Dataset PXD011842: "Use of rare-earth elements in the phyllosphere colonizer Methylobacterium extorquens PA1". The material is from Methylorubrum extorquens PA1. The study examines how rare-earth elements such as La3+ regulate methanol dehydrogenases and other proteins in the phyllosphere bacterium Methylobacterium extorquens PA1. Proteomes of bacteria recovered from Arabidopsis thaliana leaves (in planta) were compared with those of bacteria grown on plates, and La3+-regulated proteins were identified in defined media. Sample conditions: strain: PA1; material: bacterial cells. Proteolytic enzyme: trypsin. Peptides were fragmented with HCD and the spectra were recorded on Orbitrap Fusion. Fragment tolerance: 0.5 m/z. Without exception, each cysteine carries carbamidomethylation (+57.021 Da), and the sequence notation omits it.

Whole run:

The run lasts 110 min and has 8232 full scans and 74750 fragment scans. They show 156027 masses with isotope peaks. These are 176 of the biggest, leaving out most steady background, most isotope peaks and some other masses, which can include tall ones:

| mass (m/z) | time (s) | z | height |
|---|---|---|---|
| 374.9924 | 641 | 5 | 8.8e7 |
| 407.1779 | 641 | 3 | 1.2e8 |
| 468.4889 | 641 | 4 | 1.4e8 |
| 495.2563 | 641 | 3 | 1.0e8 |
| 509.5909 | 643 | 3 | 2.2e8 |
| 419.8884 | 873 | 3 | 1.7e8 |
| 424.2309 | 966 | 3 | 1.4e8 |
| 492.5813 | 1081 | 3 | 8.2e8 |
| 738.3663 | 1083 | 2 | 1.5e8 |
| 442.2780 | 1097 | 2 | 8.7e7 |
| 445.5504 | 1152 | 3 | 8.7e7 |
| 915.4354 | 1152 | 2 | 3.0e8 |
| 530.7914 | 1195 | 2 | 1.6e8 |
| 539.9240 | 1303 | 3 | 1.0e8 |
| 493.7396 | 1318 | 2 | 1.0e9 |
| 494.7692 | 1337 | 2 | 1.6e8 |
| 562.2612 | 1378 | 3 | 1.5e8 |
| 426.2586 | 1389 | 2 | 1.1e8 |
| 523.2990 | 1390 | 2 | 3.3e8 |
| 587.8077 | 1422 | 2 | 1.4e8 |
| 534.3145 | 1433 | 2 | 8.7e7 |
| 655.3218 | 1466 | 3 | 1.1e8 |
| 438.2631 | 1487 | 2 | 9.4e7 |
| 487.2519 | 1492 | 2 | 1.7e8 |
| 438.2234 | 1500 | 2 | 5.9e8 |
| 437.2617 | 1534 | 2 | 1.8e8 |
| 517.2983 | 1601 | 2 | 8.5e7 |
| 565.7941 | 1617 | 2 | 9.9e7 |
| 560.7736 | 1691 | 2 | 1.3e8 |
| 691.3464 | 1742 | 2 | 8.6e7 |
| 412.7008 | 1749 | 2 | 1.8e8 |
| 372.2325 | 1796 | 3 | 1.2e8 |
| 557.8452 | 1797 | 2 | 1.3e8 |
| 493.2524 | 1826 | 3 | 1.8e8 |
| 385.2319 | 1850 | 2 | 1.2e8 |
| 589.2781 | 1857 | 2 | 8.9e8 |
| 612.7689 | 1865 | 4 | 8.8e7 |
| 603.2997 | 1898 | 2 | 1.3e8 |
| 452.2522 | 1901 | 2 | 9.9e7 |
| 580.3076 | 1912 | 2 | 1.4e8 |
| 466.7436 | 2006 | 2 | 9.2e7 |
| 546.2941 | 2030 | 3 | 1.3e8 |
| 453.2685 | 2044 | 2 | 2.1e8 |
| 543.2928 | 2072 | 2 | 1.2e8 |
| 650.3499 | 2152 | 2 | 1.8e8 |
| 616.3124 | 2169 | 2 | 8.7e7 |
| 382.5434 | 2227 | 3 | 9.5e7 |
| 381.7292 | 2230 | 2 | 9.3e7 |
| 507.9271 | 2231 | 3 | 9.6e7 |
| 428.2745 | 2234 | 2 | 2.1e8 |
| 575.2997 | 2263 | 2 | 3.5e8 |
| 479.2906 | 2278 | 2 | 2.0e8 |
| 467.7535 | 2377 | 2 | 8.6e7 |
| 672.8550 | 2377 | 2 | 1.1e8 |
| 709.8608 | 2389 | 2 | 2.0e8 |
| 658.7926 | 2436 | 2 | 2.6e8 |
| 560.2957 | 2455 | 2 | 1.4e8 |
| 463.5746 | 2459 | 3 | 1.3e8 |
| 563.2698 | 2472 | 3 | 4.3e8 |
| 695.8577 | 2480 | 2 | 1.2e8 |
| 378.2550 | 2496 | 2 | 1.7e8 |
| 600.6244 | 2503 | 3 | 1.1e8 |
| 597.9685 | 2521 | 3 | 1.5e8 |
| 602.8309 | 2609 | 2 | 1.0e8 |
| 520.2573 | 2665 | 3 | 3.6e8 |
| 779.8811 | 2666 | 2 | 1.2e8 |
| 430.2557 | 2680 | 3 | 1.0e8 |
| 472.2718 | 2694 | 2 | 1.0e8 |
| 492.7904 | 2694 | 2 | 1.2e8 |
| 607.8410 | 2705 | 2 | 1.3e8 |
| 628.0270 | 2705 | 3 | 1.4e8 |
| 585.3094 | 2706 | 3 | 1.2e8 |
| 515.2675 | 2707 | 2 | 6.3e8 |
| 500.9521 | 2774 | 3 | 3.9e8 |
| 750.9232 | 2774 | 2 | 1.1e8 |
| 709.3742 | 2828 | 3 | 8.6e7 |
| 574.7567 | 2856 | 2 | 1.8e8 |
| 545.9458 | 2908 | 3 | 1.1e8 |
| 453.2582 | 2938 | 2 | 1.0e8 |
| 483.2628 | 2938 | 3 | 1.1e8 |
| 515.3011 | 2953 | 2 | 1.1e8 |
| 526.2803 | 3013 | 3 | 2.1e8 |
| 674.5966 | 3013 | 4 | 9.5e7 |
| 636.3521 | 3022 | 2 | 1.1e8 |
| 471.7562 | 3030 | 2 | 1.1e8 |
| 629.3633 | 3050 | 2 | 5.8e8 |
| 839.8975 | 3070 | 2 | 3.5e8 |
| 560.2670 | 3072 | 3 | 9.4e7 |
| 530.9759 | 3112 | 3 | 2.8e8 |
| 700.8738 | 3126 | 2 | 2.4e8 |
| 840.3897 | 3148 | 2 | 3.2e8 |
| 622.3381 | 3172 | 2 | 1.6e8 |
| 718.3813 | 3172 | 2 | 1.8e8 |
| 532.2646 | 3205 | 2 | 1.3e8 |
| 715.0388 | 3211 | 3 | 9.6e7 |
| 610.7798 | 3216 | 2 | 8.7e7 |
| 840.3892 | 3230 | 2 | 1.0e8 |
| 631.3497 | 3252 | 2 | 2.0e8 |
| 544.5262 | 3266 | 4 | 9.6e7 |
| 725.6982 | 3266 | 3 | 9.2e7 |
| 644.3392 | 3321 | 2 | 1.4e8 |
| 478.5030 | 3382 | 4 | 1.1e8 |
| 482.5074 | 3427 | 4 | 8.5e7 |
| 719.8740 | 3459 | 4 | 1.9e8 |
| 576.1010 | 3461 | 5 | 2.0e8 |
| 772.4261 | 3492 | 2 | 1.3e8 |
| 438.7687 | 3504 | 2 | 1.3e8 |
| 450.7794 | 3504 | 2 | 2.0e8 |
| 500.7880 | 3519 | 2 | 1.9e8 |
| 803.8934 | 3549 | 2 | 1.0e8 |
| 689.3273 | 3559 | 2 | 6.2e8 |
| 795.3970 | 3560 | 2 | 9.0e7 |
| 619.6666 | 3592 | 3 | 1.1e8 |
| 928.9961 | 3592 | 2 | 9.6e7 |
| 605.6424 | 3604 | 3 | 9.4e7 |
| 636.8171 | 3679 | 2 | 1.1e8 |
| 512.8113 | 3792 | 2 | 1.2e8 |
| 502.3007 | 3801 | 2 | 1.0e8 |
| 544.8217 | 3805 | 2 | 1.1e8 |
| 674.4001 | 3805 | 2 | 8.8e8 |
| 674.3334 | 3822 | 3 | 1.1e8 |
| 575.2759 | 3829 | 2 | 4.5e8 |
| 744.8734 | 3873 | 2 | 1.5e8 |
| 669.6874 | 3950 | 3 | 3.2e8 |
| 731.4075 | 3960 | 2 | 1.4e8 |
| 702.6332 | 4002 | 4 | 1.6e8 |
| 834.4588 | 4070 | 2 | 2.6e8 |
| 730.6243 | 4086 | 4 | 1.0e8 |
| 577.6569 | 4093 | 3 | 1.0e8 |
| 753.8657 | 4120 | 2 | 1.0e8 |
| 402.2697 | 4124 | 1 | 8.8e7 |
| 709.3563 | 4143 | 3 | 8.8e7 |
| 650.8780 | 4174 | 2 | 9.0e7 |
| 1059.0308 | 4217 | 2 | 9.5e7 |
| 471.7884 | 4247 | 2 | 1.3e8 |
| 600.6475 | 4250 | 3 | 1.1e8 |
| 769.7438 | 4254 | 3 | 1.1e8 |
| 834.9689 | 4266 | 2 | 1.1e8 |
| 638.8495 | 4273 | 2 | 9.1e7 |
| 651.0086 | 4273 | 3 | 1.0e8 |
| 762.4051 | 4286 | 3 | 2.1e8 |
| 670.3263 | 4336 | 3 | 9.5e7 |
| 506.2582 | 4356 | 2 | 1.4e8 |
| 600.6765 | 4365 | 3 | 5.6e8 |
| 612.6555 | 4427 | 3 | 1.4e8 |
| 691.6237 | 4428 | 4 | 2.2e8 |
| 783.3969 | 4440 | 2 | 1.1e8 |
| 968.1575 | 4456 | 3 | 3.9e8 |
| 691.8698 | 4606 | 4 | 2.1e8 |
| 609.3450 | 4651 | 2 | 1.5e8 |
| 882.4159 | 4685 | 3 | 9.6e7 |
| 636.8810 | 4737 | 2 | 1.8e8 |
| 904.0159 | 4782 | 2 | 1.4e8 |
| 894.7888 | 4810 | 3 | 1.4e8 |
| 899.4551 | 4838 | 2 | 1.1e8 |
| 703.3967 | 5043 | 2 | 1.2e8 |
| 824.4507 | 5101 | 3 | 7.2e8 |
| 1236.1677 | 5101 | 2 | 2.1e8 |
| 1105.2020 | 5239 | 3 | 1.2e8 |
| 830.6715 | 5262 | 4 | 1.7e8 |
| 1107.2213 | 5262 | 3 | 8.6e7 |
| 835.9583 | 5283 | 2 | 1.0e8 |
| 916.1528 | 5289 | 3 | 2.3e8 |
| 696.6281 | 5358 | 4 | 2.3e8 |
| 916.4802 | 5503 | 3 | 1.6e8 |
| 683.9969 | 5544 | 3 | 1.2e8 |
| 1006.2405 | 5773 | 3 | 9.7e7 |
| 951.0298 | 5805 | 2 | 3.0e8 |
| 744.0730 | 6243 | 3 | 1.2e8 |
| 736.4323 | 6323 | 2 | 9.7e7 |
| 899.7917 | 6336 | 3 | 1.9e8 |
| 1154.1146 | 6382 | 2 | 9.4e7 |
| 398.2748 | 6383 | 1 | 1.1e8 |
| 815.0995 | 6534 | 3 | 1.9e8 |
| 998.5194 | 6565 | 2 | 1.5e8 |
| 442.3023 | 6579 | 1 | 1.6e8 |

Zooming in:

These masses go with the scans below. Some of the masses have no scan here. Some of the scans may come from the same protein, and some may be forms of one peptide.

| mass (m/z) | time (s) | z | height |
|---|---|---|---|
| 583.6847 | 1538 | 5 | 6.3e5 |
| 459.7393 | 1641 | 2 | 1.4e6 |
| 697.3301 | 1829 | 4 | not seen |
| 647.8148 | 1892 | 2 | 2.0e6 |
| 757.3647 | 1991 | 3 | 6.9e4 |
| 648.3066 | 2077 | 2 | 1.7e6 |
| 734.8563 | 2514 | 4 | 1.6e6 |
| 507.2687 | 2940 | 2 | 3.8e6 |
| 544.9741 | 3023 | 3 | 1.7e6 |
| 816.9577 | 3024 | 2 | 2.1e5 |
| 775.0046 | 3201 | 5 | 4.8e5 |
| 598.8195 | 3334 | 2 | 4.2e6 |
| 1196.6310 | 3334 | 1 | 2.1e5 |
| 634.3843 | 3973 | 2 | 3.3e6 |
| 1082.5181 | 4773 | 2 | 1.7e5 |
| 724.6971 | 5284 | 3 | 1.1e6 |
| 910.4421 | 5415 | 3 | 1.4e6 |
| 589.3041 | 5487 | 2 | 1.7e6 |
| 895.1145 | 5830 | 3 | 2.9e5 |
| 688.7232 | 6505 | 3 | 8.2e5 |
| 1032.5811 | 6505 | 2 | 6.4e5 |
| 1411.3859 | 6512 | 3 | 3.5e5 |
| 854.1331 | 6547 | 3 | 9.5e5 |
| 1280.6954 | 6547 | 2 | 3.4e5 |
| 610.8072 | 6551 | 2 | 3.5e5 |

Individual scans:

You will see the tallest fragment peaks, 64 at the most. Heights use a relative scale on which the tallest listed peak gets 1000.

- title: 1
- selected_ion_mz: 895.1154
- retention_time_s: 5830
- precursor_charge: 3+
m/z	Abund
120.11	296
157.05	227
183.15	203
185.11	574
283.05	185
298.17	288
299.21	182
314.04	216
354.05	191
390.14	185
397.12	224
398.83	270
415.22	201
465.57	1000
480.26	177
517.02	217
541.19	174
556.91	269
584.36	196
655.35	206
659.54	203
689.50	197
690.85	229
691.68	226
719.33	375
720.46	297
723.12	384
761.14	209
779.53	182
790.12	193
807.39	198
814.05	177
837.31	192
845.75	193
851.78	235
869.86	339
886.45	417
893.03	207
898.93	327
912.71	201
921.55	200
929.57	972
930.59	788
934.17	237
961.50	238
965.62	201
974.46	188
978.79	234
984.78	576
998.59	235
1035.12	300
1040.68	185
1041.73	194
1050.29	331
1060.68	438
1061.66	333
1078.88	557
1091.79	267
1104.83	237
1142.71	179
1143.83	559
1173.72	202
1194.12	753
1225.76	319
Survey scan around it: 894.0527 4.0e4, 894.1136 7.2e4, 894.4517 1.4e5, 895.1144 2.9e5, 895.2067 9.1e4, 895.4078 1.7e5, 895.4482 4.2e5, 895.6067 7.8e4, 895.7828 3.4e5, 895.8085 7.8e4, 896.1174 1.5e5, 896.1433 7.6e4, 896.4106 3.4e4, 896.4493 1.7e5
Ranking:
  LAITEGMTAGELHDALMPLGADLMGR [0.99]
Ions assigned: {"157.05": "a2+ or y1-H2O+", "185.11": "b2+", "298.17": "b3+", "465.57": "y9++", "719.33": "y7+", "869.86": "y16++", "898.93": "y17++", "929.57": "y9+", "934.17": "y18++", "984.78": "y19++", "1050.29": "y20++", "1060.68": "y10+", "1061.66": "y10+ isotope", "1078.88": "y21++", "1104.83": "b22++", "1173.72": "y11+"}

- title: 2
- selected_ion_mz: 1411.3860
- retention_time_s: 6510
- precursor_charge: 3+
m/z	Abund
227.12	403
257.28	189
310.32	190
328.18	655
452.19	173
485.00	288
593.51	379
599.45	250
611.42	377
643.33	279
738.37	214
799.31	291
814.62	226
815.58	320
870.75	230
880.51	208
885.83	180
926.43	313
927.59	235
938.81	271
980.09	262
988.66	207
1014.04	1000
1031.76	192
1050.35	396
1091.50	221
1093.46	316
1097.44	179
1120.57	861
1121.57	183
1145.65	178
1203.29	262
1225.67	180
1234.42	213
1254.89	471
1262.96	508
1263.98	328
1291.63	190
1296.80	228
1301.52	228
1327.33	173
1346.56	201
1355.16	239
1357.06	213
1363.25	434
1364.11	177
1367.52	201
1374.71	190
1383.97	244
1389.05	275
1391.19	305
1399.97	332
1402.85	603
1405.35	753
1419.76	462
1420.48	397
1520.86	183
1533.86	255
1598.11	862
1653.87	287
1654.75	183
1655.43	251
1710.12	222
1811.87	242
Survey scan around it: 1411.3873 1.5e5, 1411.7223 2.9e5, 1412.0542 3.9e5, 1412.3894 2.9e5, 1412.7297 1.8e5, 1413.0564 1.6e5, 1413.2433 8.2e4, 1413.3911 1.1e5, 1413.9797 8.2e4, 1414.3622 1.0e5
Ranking:
  VAPETLWELGAEVISIGVEPDGFNINHDVGSTAPETLVQK [0.60]
Ions assigned: {"257.28": "y2-H2O+", "611.42": "b6+", "814.62": "y7+", "926.43": "b8+", "927.59": "b8+ isotope", "1014.04": "y19++", "1234.42": "y23++", "1262.96": "y24++ or b24++", "1296.80": "b12+", "1405.35": "parent-H2O+++", "1653.87": "y32++", "1710.12": "b33++", "1811.87": "y34++"}

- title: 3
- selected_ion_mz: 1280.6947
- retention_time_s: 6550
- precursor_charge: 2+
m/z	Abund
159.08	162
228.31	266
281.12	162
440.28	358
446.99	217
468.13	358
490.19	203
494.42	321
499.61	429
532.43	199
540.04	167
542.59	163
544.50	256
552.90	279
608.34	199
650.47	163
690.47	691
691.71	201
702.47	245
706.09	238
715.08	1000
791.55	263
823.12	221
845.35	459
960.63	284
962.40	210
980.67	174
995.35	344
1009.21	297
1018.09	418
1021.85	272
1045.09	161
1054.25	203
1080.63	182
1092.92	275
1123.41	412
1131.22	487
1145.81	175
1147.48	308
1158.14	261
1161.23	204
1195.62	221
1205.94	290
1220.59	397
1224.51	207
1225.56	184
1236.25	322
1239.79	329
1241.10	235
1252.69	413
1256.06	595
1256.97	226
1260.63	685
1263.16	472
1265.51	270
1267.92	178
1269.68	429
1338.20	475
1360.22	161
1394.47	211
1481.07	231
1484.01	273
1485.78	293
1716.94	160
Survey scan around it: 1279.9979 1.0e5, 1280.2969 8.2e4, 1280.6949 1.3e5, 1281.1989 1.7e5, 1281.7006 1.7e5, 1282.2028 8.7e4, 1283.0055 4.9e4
Ranking:
  APLWAGVLTTAGNLVFTGTPEGFLK [0.60]
Ions assigned: {"159.08": "immonium W", "440.28": "a4+", "468.13": "b4+", "690.47": "y6+", "791.55": "y7+", "1195.62": "y11+", "1252.69": "b13+"}

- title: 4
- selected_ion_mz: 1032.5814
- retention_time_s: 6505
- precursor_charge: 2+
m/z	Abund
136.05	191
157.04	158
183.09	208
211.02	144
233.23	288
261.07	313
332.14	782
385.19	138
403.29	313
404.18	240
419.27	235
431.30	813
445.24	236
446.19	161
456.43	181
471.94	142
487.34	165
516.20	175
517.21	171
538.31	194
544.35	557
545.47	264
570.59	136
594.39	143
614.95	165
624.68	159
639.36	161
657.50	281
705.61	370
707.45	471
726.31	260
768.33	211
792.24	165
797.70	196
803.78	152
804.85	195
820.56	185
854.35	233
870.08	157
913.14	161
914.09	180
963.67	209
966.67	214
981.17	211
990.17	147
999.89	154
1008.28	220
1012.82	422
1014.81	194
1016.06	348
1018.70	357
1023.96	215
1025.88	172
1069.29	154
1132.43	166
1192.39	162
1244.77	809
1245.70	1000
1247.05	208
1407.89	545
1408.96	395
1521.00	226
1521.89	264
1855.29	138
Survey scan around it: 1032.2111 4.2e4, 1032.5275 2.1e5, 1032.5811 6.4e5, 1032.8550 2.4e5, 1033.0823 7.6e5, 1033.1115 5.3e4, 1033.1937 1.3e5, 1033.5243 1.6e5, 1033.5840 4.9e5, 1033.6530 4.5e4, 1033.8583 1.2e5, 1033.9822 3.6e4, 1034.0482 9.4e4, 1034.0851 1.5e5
Ranking:
  LPYAVIYPIAFISEQIAR [0.90]
Ions assigned: {"136.05": "immonium Y", "183.09": "a2+", "445.24": "b4+", "487.34": "y4+", "544.35": "b5+", "545.47": "b5+ isotope", "639.36": "b6-H2O+", "657.50": "b6+", "820.56": "b7+", "963.67": "y8+", "1023.96": "parent-H2O++", "1244.77": "y11+", "1407.89": "y12+", "1408.96": "y12+ isotope", "1521.00": "y13+", "1521.89": "y13+ isotope"}

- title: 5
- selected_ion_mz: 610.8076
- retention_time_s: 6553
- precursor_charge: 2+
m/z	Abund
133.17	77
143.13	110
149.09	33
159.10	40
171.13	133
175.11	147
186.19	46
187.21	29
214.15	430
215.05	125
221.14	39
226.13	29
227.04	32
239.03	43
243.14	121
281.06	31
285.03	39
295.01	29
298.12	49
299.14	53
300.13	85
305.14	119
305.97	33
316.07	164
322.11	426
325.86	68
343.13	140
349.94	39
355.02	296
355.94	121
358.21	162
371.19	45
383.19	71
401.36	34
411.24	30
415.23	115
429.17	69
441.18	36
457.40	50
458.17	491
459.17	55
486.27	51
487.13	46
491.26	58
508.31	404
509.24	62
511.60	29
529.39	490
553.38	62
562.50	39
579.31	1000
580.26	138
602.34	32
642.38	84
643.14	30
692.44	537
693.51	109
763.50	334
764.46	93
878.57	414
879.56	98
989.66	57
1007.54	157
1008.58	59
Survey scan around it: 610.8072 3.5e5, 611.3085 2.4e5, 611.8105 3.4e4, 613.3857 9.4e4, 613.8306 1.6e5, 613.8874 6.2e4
Ranking:
  (+43.01)-GLEDAIAWFR [0.90]
Ions assigned: {"159.10": "immonium W", "175.11": "y1+", "186.19": "a2+", "214.15": "b2+", "305.14": "y2-NH3+", "322.11": "y2+", "343.13": "b3+", "458.17": "b4+", "459.17": "b4+ isotope", "491.26": "y3-NH3+", "508.31": "y3+", "509.24": "y3+ isotope", "529.39": "b5+", "579.31": "y4+", "580.26": "y4+ isotope", "642.38": "b6+", "692.44": "y5+", "693.51": "y5+ isotope", "763.50": "y6+", "764.46": "y6+ isotope", "878.57": "y7+", "879.56": "y7+ isotope", "1007.54": "y8+", "1008.58": "y8+ isotope"}

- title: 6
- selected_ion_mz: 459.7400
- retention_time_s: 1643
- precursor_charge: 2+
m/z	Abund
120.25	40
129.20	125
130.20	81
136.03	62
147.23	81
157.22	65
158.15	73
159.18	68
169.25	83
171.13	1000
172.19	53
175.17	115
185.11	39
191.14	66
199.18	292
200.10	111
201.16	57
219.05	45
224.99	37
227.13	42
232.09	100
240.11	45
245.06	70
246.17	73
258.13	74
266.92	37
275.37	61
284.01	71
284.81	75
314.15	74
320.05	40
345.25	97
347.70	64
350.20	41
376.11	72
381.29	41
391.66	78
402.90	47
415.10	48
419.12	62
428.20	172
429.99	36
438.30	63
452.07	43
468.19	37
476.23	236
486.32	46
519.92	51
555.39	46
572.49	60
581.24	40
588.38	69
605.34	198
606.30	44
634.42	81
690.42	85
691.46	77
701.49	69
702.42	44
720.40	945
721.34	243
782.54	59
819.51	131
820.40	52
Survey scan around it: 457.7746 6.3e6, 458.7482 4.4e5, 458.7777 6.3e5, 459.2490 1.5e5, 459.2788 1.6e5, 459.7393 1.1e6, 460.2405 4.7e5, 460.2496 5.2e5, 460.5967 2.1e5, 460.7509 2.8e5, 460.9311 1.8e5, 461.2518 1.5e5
Ranking:
  VVDEMVAR [0.99]
Ions assigned: {"157.22": "y1-H2O+", "158.15": "y1-NH3+", "171.13": "a2+", "175.17": "y1+", "199.18": "b2+", "246.17": "y2+", "314.15": "b3+", "345.25": "y3+", "476.23": "y4+", "588.38": "y5-NH3+", "605.34": "y5+", "606.30": "y5+ isotope", "720.40": "y6+", "721.34": "y6+ isotope", "819.51": "y7+", "820.40": "y7+ isotope"}

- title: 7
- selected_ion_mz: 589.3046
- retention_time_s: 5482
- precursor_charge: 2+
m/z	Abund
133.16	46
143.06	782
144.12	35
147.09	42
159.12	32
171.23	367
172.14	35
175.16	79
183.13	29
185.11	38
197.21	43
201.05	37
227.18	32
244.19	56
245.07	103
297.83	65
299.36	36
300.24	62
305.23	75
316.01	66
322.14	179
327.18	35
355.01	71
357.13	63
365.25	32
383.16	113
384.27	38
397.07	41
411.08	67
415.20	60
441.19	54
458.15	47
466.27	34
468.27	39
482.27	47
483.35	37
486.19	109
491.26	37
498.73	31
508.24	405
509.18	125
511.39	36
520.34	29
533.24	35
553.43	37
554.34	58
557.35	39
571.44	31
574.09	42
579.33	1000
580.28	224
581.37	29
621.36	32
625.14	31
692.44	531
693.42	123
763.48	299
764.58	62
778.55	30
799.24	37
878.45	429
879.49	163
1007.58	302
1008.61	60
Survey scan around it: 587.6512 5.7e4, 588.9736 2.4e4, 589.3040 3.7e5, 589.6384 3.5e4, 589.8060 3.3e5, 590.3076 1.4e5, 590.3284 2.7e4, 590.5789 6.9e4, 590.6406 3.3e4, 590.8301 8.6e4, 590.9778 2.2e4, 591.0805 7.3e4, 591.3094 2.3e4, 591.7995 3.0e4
Compared with scan 5, this peptide measures about 43.01 Da lighter. Recurring here: that scan's y1+, y2+, y3+, y4+, y5+, y6+, y7+ and y8+. Moved by the same mass: that scan's b2+ to 171.23, b3+ to 300.24, b4+ to 415.20, b5+ to 486.19.
Ranking:
  GLEDAIAWFR [0.99]
Ions assigned: {"143.06": "a2+", "159.12": "immonium W", "171.23": "b2+", "175.16": "y1+", "300.24": "b3+", "305.23": "y2-NH3+", "322.14": "y2+", "415.20": "b4+", "468.27": "b5-H2O+", "486.19": "b5+", "491.26": "y3-NH3+", "508.24": "y3+", "509.18": "y3+ isotope", "579.33": "y4+", "692.44": "y5+", "693.42": "y5+ isotope", "763.48": "y6+", "764.58": "y6+ isotope", "878.45": "y7+", "879.49": "y7+ isotope", "1007.58": "y8+", "1008.61": "y8+ isotope"}

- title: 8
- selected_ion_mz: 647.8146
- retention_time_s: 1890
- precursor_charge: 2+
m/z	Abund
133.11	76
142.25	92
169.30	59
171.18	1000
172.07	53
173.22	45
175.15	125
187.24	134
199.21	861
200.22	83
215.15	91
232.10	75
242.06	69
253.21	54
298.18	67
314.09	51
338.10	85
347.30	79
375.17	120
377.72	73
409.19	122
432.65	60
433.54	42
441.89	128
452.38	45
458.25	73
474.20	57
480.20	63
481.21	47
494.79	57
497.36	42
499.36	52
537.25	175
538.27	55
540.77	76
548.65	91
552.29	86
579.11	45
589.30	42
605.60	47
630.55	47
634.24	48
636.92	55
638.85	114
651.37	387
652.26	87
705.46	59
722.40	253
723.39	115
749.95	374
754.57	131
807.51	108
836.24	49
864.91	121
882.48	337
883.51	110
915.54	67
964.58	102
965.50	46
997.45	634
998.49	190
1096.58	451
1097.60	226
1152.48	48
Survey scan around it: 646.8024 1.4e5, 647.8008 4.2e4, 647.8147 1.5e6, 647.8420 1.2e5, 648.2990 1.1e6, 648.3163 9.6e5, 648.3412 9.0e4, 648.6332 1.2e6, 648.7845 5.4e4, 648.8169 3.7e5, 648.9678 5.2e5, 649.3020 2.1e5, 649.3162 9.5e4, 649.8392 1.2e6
Ranking:
  VVVDCANGAAYR [0.99]
Ions assigned: {"171.18": "a2+", "175.15": "y1+", "199.21": "b2+", "298.18": "b3+", "338.10": "y2+", "409.19": "y3+", "441.89": "y8++", "480.20": "y4+", "499.36": "y9++", "537.25": "y5+", "538.27": "y5+ isotope", "548.65": "y10++", "634.24": "y6-NH3+", "638.85": "parent-H2O++", "651.37": "y6+", "652.26": "y6+ isotope", "705.46": "y7-NH3+", "722.40": "y7+", "723.39": "y7+ isotope", "882.48": "y8+", "883.51": "y8+ isotope", "997.45": "y9+", "998.49": "y9+ isotope", "1096.58": "y10+", "1097.60": "y10+ isotope"}

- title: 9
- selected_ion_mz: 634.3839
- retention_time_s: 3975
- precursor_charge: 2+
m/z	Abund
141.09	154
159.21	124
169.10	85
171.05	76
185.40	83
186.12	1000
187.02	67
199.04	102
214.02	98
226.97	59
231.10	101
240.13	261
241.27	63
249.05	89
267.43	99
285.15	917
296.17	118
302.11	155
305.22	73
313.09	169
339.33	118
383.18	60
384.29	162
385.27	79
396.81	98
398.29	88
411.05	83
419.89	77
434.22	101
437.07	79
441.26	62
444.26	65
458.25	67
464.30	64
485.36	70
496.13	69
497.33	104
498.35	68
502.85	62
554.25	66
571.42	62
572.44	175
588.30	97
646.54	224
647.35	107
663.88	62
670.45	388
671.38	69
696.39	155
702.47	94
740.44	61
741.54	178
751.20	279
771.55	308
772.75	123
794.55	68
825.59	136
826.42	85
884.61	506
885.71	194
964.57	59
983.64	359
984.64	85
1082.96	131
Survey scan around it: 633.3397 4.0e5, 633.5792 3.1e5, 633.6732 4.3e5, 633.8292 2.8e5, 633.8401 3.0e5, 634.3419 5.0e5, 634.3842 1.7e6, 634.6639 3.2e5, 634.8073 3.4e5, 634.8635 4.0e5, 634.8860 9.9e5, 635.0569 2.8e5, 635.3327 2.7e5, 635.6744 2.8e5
Ranking:
  ANVVITPELALK [0.99]
Ions assigned: {"169.10": "b2-NH3+", "186.12": "b2+", "285.15": "b3+", "384.29": "b4+", "444.26": "y4+", "497.33": "b5+", "670.45": "y6+", "671.38": "y6+ isotope", "771.55": "y7+", "884.61": "y8+", "885.71": "y8+ isotope", "983.64": "y9+", "984.64": "y9+ isotope"}

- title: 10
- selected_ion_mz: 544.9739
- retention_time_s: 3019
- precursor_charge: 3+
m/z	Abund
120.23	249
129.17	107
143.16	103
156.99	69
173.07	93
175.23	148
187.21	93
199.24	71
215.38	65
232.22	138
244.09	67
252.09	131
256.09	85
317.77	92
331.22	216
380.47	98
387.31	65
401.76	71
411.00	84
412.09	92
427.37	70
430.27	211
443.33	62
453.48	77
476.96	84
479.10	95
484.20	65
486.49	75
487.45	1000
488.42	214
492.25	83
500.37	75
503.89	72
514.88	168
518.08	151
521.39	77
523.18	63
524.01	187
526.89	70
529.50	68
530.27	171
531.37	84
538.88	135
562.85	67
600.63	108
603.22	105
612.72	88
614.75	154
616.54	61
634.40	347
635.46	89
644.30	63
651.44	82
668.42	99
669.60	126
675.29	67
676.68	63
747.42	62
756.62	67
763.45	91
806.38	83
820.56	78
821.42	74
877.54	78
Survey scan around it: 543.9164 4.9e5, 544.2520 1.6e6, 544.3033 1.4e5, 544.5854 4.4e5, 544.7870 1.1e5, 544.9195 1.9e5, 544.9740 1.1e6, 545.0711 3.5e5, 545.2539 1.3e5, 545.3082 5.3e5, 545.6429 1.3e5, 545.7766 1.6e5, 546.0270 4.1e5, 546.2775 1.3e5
Ranking:
  GKIITGVSGGEFGVVGR [0.99]
Ions assigned: {"120.23": "immonium F", "175.23": "y1+", "232.22": "y2+", "317.77": "y6++", "331.22": "y3+", "411.00": "y8++", "430.27": "y4+", "487.45": "y5+", "488.42": "y5+ isotope", "500.37": "b11++", "634.40": "y6+", "635.46": "y6+ isotope", "651.44": "b7-H2O+", "669.60": "b7+", "756.62": "b8+", "763.45": "y7+", "820.56": "y8+", "877.54": "y9+"}

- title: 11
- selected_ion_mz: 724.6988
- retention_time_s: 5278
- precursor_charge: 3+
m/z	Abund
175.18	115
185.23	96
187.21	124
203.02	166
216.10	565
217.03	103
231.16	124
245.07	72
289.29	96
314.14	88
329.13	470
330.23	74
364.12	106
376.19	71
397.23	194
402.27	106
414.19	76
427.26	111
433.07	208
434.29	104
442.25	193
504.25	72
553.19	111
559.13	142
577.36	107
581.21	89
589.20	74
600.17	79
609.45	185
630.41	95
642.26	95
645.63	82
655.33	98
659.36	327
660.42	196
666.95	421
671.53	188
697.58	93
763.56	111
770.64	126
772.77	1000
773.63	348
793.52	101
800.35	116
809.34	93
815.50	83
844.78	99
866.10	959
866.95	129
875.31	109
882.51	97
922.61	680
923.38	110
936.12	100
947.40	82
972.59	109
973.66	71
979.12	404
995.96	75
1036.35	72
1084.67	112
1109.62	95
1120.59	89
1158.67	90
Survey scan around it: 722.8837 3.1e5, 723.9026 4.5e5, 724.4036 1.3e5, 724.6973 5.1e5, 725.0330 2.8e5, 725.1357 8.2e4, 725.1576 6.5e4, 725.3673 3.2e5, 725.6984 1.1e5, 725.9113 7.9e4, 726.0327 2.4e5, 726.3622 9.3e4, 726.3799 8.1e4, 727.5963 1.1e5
Ranking:
  TNLIWPDVEIVEADMRDR [0.99]
Ions assigned: {"175.18": "y1+", "216.10": "b2+", "289.29": "y4++", "329.13": "b3+", "414.19": "a4+", "442.25": "b4+", "553.19": "y9++", "577.36": "y4+", "666.95": "y11++", "772.77": "y13++", "866.10": "y14++", "875.31": "y7-NH3+", "922.61": "y15++", "979.12": "y16++", "1036.35": "y17++"}

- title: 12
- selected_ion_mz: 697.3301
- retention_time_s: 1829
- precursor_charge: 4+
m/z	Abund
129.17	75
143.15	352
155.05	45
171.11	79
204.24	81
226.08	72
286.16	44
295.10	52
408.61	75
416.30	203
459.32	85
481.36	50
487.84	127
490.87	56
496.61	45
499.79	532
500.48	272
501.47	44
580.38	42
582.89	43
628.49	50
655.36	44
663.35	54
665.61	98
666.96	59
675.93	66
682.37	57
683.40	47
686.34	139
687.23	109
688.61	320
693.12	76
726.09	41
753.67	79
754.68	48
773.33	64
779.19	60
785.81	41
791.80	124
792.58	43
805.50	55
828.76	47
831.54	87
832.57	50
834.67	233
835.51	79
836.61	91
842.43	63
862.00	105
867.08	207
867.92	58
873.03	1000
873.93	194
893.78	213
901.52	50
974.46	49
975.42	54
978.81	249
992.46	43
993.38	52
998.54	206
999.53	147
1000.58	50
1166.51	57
Ranking:
  GIDENGRPIYDDANRPGDPAKSEDGK [0.99]
Ions assigned: {"129.17": "y1-H2O+", "143.15": "a2+", "171.11": "b2+", "204.24": "y2+", "286.16": "b3+", "416.30": "y8++", "663.35": "y6+", "686.34": "y13++", "779.19": "y15++", "791.80": "y22+++", "831.54": "y8+", "832.57": "y8+ isotope", "834.67": "y23+++", "836.61": "y16++", "862.00": "b24+++", "873.03": "y24+++", "974.46": "y18++", "978.81": "b18++"}

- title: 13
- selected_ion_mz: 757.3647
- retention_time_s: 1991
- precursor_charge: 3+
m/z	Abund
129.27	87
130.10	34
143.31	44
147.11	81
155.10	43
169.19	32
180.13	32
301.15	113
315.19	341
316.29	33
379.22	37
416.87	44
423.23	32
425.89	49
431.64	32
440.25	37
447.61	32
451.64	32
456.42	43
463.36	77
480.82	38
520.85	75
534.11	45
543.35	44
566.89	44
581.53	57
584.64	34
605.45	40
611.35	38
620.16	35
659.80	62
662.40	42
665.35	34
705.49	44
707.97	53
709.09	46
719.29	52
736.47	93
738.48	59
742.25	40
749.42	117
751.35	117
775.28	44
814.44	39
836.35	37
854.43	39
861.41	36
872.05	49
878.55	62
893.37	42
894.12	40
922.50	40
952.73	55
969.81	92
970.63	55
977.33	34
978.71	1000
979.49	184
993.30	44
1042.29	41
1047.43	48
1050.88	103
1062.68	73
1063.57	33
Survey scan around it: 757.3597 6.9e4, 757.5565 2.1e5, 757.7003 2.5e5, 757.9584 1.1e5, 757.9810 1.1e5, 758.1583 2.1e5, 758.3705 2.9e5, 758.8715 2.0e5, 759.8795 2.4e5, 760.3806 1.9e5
Relative to scan 12, the neutral mass is about 516.22 Da lighter. The peaks in common include that scan's b18++. Moved by the same mass, divided by the ion's charge: that scan's y6+ to 147.11 (y1+ here), y8+ to 315.19 (y3+ here), y15++ to 520.85 (y10++ here).
Ranking:
  GIDENGRPIYDDANRPGDPAK [0.99]
Ions assigned: {"129.27": "y1-H2O+", "147.11": "y1+", "315.19": "y3+", "520.85": "y10++", "659.80": "y12++", "742.25": "b7+", "751.35": "parent-H2O+++", "854.43": "y8+", "969.81": "b18-H2O++ or b18-NH3++", "978.71": "b18++", "1050.88": "y19++", "1062.68": "b20++"}

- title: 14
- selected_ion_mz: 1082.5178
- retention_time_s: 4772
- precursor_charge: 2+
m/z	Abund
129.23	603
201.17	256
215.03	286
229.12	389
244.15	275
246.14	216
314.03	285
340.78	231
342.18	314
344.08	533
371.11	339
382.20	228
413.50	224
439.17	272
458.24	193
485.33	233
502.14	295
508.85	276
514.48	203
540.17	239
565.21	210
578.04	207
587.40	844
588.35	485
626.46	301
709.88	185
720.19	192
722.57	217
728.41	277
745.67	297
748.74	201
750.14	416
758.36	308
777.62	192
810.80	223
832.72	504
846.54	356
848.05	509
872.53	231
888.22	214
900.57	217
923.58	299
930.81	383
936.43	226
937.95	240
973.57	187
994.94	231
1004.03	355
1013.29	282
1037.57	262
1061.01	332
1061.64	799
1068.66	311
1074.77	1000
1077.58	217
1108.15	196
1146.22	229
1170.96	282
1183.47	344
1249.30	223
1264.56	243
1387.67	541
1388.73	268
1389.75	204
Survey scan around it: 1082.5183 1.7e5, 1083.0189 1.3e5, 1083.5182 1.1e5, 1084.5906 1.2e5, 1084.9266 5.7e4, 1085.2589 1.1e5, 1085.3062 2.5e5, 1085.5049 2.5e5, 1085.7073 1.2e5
Ranking:
  DIDDFK(+43.01)AGYSYTAAPM(+15.99)IVK [0.40]
Ions assigned: {"129.23": "y1-H2O+", "201.17": "a2+", "229.12": "b2+", "246.14": "y2+", "344.08": "b3+", "728.41": "y7-NH3+", "846.54": "y8+", "888.22": "b8-NH3+", "1068.66": "b9+", "1387.67": "y13+", "1388.73": "y13+ isotope"}

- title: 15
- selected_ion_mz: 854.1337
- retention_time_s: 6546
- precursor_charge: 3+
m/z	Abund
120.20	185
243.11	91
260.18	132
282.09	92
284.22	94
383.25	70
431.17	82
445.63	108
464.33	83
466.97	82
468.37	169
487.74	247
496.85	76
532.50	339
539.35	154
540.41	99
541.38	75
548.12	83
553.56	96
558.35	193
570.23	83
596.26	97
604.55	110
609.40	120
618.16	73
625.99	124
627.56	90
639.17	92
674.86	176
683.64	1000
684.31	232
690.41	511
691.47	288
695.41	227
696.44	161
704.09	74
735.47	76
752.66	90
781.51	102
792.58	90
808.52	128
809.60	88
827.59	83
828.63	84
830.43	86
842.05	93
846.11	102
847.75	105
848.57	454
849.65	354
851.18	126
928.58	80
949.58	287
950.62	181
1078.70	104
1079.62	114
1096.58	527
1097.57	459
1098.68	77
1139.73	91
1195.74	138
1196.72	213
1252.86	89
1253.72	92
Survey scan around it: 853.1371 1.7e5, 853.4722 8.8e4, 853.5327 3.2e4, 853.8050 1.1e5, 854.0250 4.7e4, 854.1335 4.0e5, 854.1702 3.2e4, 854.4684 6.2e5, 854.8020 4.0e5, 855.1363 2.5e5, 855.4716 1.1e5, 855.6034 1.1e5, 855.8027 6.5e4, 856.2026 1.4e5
Ranking:
  APLWAGVLTTAGNLVFTGTPEGFLK [0.99]
Ions assigned: {"120.20": "immonium F", "260.18": "y2+", "282.09": "b3+", "464.33": "y4+", "468.37": "b4+", "539.35": "b5+", "596.26": "b6+", "618.16": "b13-H2O++", "683.64": "b14++", "690.41": "y6+", "691.47": "y6+ isotope", "695.41": "b7+", "808.52": "b8+", "848.57": "y8+", "949.58": "y9+", "950.62": "y9+ isotope", "1079.62": "y10-NH3+", "1096.58": "y10+", "1097.57": "y10+ isotope", "1195.74": "y11+", "1196.72": "y23++", "1252.86": "b13+"}

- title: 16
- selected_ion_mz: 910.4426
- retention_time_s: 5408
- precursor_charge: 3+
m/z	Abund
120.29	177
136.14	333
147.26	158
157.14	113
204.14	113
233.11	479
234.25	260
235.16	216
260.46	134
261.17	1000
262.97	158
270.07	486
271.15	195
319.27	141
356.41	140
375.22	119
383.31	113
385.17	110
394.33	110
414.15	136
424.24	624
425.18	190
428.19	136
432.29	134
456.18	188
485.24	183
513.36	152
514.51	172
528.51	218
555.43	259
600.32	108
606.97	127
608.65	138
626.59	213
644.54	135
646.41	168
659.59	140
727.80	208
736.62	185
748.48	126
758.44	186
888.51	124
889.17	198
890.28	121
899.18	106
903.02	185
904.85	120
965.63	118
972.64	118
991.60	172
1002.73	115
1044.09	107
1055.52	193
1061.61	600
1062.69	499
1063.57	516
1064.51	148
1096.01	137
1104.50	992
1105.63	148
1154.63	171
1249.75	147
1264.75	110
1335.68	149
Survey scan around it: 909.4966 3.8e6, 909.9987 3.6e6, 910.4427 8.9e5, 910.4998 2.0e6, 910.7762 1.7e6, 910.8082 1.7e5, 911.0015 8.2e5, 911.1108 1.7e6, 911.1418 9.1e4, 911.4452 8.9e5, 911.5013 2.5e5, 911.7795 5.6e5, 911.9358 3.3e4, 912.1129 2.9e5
Ranking:
  LFYVPSNEWGMDIWNEPVNYKK [0.70]
  LFYVPSNEWGMDLWNEPVNYKK [0.20]
Ions assigned (best match): {"120.29": "immonium F", "136.14": "immonium Y", "147.26": "y1+", "233.11": "a2+", "261.17": "b2+", "424.24": "b3+", "425.18": "b3+ isotope", "736.62": "y18+++", "748.48": "y6+", "991.60": "y8+ or b16++", "1055.52": "y17++", "1104.50": "y18++"}

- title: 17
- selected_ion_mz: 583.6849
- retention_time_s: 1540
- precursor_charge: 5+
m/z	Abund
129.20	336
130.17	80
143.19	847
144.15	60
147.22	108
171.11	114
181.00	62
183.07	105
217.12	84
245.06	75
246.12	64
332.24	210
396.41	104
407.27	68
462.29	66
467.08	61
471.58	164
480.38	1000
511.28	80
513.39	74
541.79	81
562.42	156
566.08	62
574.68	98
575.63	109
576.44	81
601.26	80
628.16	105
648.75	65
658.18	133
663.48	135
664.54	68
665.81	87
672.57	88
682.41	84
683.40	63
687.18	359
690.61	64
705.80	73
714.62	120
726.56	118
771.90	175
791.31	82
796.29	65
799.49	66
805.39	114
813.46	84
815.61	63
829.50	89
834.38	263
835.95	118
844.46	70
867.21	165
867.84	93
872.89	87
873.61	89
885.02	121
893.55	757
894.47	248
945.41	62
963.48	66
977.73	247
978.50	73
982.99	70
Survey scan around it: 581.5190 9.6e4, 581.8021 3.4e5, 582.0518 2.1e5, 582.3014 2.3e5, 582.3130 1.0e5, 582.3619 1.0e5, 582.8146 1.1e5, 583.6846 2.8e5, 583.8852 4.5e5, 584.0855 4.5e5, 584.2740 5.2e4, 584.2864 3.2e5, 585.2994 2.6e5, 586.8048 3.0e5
Against scan 12, this peptide measures about 128.10 Da heavier. The peaks in common include that scan's b2+. Moved by the same mass, divided by the ion's charge: scan 12's y2+ to 332.24 (y3+ here), y6+ to 791.31 (y7+ here), y8++ to 480.38 (y9++ here).
Ranking:
  GIDENGRPIYDDANRPGDPAKSEDGKK [0.90]
Ions assigned: {"129.20": "y1-H2O+", "143.19": "a2+", "147.22": "y1+", "171.11": "b2+", "332.24": "y3+", "396.41": "y7++", "480.38": "y9++", "511.28": "b5-H2O+", "663.48": "y6+", "664.54": "y6+ isotope", "791.31": "y7+", "796.29": "y22+++"}

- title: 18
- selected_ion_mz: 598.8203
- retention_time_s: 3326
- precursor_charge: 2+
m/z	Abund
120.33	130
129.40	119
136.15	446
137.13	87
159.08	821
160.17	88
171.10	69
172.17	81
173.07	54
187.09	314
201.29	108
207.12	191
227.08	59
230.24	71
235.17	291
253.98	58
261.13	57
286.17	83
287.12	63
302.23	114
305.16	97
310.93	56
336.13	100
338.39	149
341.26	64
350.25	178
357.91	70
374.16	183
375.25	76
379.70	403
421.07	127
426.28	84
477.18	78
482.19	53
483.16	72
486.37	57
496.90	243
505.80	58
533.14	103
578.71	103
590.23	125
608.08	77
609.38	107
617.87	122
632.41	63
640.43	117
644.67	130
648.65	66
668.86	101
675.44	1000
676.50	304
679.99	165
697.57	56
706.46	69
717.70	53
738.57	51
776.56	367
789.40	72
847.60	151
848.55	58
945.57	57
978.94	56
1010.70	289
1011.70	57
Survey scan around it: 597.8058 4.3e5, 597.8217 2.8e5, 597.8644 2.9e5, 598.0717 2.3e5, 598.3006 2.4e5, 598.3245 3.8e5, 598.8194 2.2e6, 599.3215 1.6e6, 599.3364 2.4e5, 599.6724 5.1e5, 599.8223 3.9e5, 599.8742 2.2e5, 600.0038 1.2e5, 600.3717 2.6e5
Ranking:
  SVYATPGFLGGK [0.99]
Ions assigned: {"120.33": "immonium F", "136.15": "immonium Y", "159.08": "a2+", "187.09": "b2+", "261.13": "y3+", "338.39": "y7++", "350.25": "b3+", "374.16": "y4+", "421.07": "b4+", "505.80": "y10++", "590.23": "parent-H2O++", "675.44": "y7+", "676.50": "y7+ isotope", "776.56": "y8+", "847.60": "y9+", "848.55": "y9+ isotope", "1010.70": "y10+", "1011.70": "y10+ isotope"}

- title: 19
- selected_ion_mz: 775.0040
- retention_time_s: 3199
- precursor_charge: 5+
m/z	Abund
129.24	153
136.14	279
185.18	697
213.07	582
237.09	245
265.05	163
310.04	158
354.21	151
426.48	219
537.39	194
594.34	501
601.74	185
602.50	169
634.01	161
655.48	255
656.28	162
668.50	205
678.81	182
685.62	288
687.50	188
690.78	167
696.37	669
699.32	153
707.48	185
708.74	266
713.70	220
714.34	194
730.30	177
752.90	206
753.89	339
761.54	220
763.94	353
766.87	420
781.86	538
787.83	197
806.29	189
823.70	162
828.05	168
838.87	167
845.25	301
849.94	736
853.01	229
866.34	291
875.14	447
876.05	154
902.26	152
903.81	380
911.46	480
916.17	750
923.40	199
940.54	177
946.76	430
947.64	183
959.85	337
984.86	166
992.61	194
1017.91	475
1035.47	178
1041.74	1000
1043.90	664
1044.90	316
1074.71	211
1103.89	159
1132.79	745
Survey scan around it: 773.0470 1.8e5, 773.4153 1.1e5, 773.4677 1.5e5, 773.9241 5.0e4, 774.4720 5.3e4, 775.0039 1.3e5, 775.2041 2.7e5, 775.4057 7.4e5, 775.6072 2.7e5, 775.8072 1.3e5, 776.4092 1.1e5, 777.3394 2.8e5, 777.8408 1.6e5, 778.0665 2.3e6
Ranking:
  IVYTSSVATIKPHDDGTPADETRPLTPETAIGAYKR [0.90]
Ions assigned: {"136.14": "immonium Y", "185.18": "a2+", "213.07": "b2+", "354.21": "y6++", "537.39": "y4+", "594.34": "y5+", "696.37": "y19+++", "699.32": "b13++", "707.48": "y6+", "902.26": "y16++", "903.81": "y25+++", "959.85": "y17++", "1017.91": "y28+++", "1043.90": "y19++"}

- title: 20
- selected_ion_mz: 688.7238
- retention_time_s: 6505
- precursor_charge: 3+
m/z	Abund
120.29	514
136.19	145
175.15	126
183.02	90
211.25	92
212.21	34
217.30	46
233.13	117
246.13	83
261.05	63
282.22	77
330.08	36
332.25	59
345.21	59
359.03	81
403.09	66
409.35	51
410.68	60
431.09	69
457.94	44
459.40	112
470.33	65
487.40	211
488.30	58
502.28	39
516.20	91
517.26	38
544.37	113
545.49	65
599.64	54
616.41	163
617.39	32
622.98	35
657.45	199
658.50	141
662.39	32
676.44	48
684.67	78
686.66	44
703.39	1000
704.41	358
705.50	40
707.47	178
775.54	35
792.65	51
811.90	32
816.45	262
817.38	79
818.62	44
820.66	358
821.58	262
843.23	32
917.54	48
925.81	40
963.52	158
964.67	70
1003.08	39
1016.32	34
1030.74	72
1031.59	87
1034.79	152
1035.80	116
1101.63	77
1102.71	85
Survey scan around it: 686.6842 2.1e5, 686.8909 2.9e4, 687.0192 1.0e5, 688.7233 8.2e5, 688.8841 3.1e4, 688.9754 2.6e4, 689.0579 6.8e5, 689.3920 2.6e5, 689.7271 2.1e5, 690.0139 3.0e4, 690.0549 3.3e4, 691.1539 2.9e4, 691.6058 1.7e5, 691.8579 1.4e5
Same neutral mass as scan 4, at another charge and at about the same time. The peaks in common include scan 4's b5+, b6+, b7+, y4+ and y8+.
Ranking:
  LPYAVIYPIAFISEQIAR [0.99]
Ions assigned: {"120.29": "immonium F", "136.19": "immonium Y", "175.15": "y1+", "211.25": "b2+", "246.13": "y2+", "459.40": "b8++", "470.33": "y4-NH3+", "487.40": "y4+", "488.30": "y4+ isotope", "516.20": "b9++", "544.37": "b5+", "616.41": "y5+", "617.39": "y5+ isotope", "622.98": "y11++", "657.45": "b6+", "703.39": "y6+", "816.45": "y7+", "817.38": "y7+ isotope", "820.66": "b7+", "917.54": "b8+", "963.52": "y8+", "964.67": "y8+ isotope", "1030.74": "b9+", "1034.79": "y9+", "1035.80": "y9+ isotope", "1101.63": "b10+"}

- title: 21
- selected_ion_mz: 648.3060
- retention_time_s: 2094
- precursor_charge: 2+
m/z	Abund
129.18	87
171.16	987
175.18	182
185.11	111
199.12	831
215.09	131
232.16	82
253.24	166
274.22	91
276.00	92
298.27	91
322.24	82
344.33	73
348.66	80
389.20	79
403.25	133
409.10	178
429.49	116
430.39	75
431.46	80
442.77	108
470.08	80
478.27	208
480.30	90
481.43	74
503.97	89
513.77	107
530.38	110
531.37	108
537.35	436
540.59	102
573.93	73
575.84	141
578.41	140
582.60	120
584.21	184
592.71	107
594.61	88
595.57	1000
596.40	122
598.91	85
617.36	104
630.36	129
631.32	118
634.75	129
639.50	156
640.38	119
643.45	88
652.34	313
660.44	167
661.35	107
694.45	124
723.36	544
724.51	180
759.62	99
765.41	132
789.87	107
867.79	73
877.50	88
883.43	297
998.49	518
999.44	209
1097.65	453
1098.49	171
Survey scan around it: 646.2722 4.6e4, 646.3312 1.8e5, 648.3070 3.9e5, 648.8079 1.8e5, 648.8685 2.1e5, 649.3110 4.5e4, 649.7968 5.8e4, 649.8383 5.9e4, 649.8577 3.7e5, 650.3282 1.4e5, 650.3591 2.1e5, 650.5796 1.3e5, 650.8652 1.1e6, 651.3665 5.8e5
Compared with scan 8, this peptide measures about 0.98 Da heavier. The peaks in common include scan 8's b2+, b3+, y1+, y4+ and y5+.
Ranking:
  VVVDCAN(+0.98)GAAYR [0.99]
Ions assigned: {"171.16": "a2+", "175.18": "y1+", "199.12": "b2+", "298.27": "b3+", "480.30": "y4+", "537.35": "y5+", "598.91": "y11++", "639.50": "parent-H2O++", "652.34": "y6+", "723.36": "y7+", "724.51": "y7+ isotope", "883.43": "y8+", "998.49": "y9+", "999.44": "y9+ isotope", "1097.65": "y10+", "1098.49": "y10+ isotope"}

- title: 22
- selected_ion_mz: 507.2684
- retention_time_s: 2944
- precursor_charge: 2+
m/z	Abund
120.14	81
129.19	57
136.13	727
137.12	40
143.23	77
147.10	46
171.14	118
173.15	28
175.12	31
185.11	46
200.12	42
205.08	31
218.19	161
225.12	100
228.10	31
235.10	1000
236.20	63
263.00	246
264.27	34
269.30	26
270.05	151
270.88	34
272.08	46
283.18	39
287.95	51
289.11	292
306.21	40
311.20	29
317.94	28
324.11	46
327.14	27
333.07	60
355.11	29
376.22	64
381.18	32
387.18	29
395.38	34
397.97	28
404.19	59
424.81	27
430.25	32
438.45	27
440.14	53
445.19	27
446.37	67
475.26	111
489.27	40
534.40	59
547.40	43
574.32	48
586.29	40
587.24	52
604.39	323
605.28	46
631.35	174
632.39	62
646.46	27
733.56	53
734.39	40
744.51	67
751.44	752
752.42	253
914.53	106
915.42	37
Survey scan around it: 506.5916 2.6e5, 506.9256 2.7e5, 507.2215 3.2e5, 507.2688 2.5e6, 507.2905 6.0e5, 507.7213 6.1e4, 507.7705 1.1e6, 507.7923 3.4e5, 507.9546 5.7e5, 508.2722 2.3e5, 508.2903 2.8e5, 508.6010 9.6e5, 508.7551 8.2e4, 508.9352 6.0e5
Ranking:
  VYFGTLDAK [0.99]
Ions assigned: {"120.14": "immonium F", "129.19": "y1-H2O+", "136.13": "immonium Y", "147.10": "y1+", "218.19": "y2+", "235.10": "a2+", "263.00": "b2+", "376.22": "y7++", "446.37": "y4+", "547.40": "y5+", "586.29": "y6-H2O+", "604.39": "y6+", "605.28": "y6+ isotope", "751.44": "y7+", "752.42": "y7+ isotope", "914.53": "y8+", "915.42": "y8+ isotope"}

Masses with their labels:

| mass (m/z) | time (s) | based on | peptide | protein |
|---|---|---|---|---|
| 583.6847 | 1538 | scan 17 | GIDENGRPIYDDANRPGDPAKSEDGKK | Dehydrogenase (A0A1S1P2Q2) |
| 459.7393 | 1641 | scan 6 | VVDEMVAR | Putative dihydroflavonol-4-reductase (Dihydrokaempferol 4-reductase) (A0A2N9ATM1) |
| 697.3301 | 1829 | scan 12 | GIDENGRPIYDDANRPGDPAKSEDGK | Dehydrogenase (A0A1S1P2Q2) |
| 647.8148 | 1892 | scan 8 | VVVDCANGAAYR | glmM |
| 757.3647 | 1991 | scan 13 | GIDENGRPIYDDANRPGDPAK | Dehydrogenase (A0A1S1P2Q2) |
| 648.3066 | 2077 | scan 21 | VVVDCAN(+0.98)GAAYR | glmM |
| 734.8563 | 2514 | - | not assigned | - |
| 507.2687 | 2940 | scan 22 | VYFGTLDAK | Dehydrogenase (A0A1S1P2Q2) |
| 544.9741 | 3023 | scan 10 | GKIITGVSGGEFGVVGR | Dehydrogenase (A0A1S1P2Q2) |
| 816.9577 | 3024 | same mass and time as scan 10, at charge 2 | GKIITGVSGGEFGVVGR | Dehydrogenase (A0A1S1P2Q2) |
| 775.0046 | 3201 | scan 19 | IVYTSSVATIKPHDDGTPADETRPLTPETAIGAYKR | Putative dihydroflavonol-4-reductase (Dihydrokaempferol 4-reductase) (A0A2N9ATM1) |
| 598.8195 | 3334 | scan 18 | SVYATPGFLGGK | Dehydrogenase (A0A1S1P2Q2) |
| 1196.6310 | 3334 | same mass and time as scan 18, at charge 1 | SVYATPGFLGGK | Dehydrogenase (A0A1S1P2Q2) |
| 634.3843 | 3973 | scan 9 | ANVVITPELALK | glmM |
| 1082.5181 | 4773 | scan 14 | DIDDFK(+43.01)AGYSYTAAPM(+15.99)IVK (only a guess) | a variant or close relative of Dehydrogenase (A0A1S1P2Q2), if the peptide is right |
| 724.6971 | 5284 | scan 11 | TNLIWPDVEIVEADMRDR | Putative dihydroflavonol-4-reductase (Dihydrokaempferol 4-reductase) (A0A2N9ATM1) |
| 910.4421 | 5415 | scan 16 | LFYVPSNEWGMDIWNEPVNYKK (I or L uncertain) | Dehydrogenase (A0A1S1P2Q2) |
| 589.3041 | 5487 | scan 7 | GLEDAIAWFR | Putative dihydroflavonol-4-reductase (Dihydrokaempferol 4-reductase) (A0A2N9ATM1) |
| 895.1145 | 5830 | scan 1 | LAITEGMTAGELHDALMPLGADLMGR | methionyl-tRNA formyltransferase (A0A1S1P814) |
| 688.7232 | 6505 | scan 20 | LPYAVIYPIAFISEQIAR | Putative dihydroflavonol-4-reductase (Dihydrokaempferol 4-reductase) (A0A2N9ATM1) |
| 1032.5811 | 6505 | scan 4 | LPYAVIYPIAFISEQIAR | Putative dihydroflavonol-4-reductase (Dihydrokaempferol 4-reductase) (A0A2N9ATM1) |
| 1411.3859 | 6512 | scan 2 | VAPETLWELGAEVISIGVEPDGFNINHDVGSTAPETLVQK (uncertain) | glmM, if the peptide is right |
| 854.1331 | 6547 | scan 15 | APLWAGVLTTAGNLVFTGTPEGFLK | Dehydrogenase (A0A1S1P2Q2) |
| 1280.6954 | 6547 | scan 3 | APLWAGVLTTAGNLVFTGTPEGFLK (uncertain) | Dehydrogenase (A0A1S1P2Q2), if the peptide is right |
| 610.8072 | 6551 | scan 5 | (+43.01)-GLEDAIAWFR | Putative dihydroflavonol-4-reductase (Dihydrokaempferol 4-reductase) (A0A2N9ATM1) |

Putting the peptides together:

- Scans 4, 5, 6, 7, 11, 19 and 20: 5 peptides of Putative dihydroflavonol-4-reductase (Dihydrokaempferol 4-reductase) (TK0001_4085, A0A2N9ATM1, Methylorubrum extorquens). These scans cover residues 56-73, 126-161, 169-176, 274-291 and 332-341 of its 347 residues.
- Scans 8, 9 and 21: 2 peptides of Phosphoglucosamine mutase (glmM, A9W9G7, Methylorubrum extorquens). These scans cover residues 14-25 and 177-188 of its 446 residues. Scan 2 may belong here too.
- Scans 10, 12, 13, 15, 16, 17, 18 and 22: 8 peptides of Dehydrogenase (BK022_18175, A0A1S1P2Q2, Methylorubrum extorquens). These scans cover residues 145-153, 188-204, 373-399, 402-413, 426-447 and 487-511 of its 587 residues. Scans 3 and 14 may belong here too.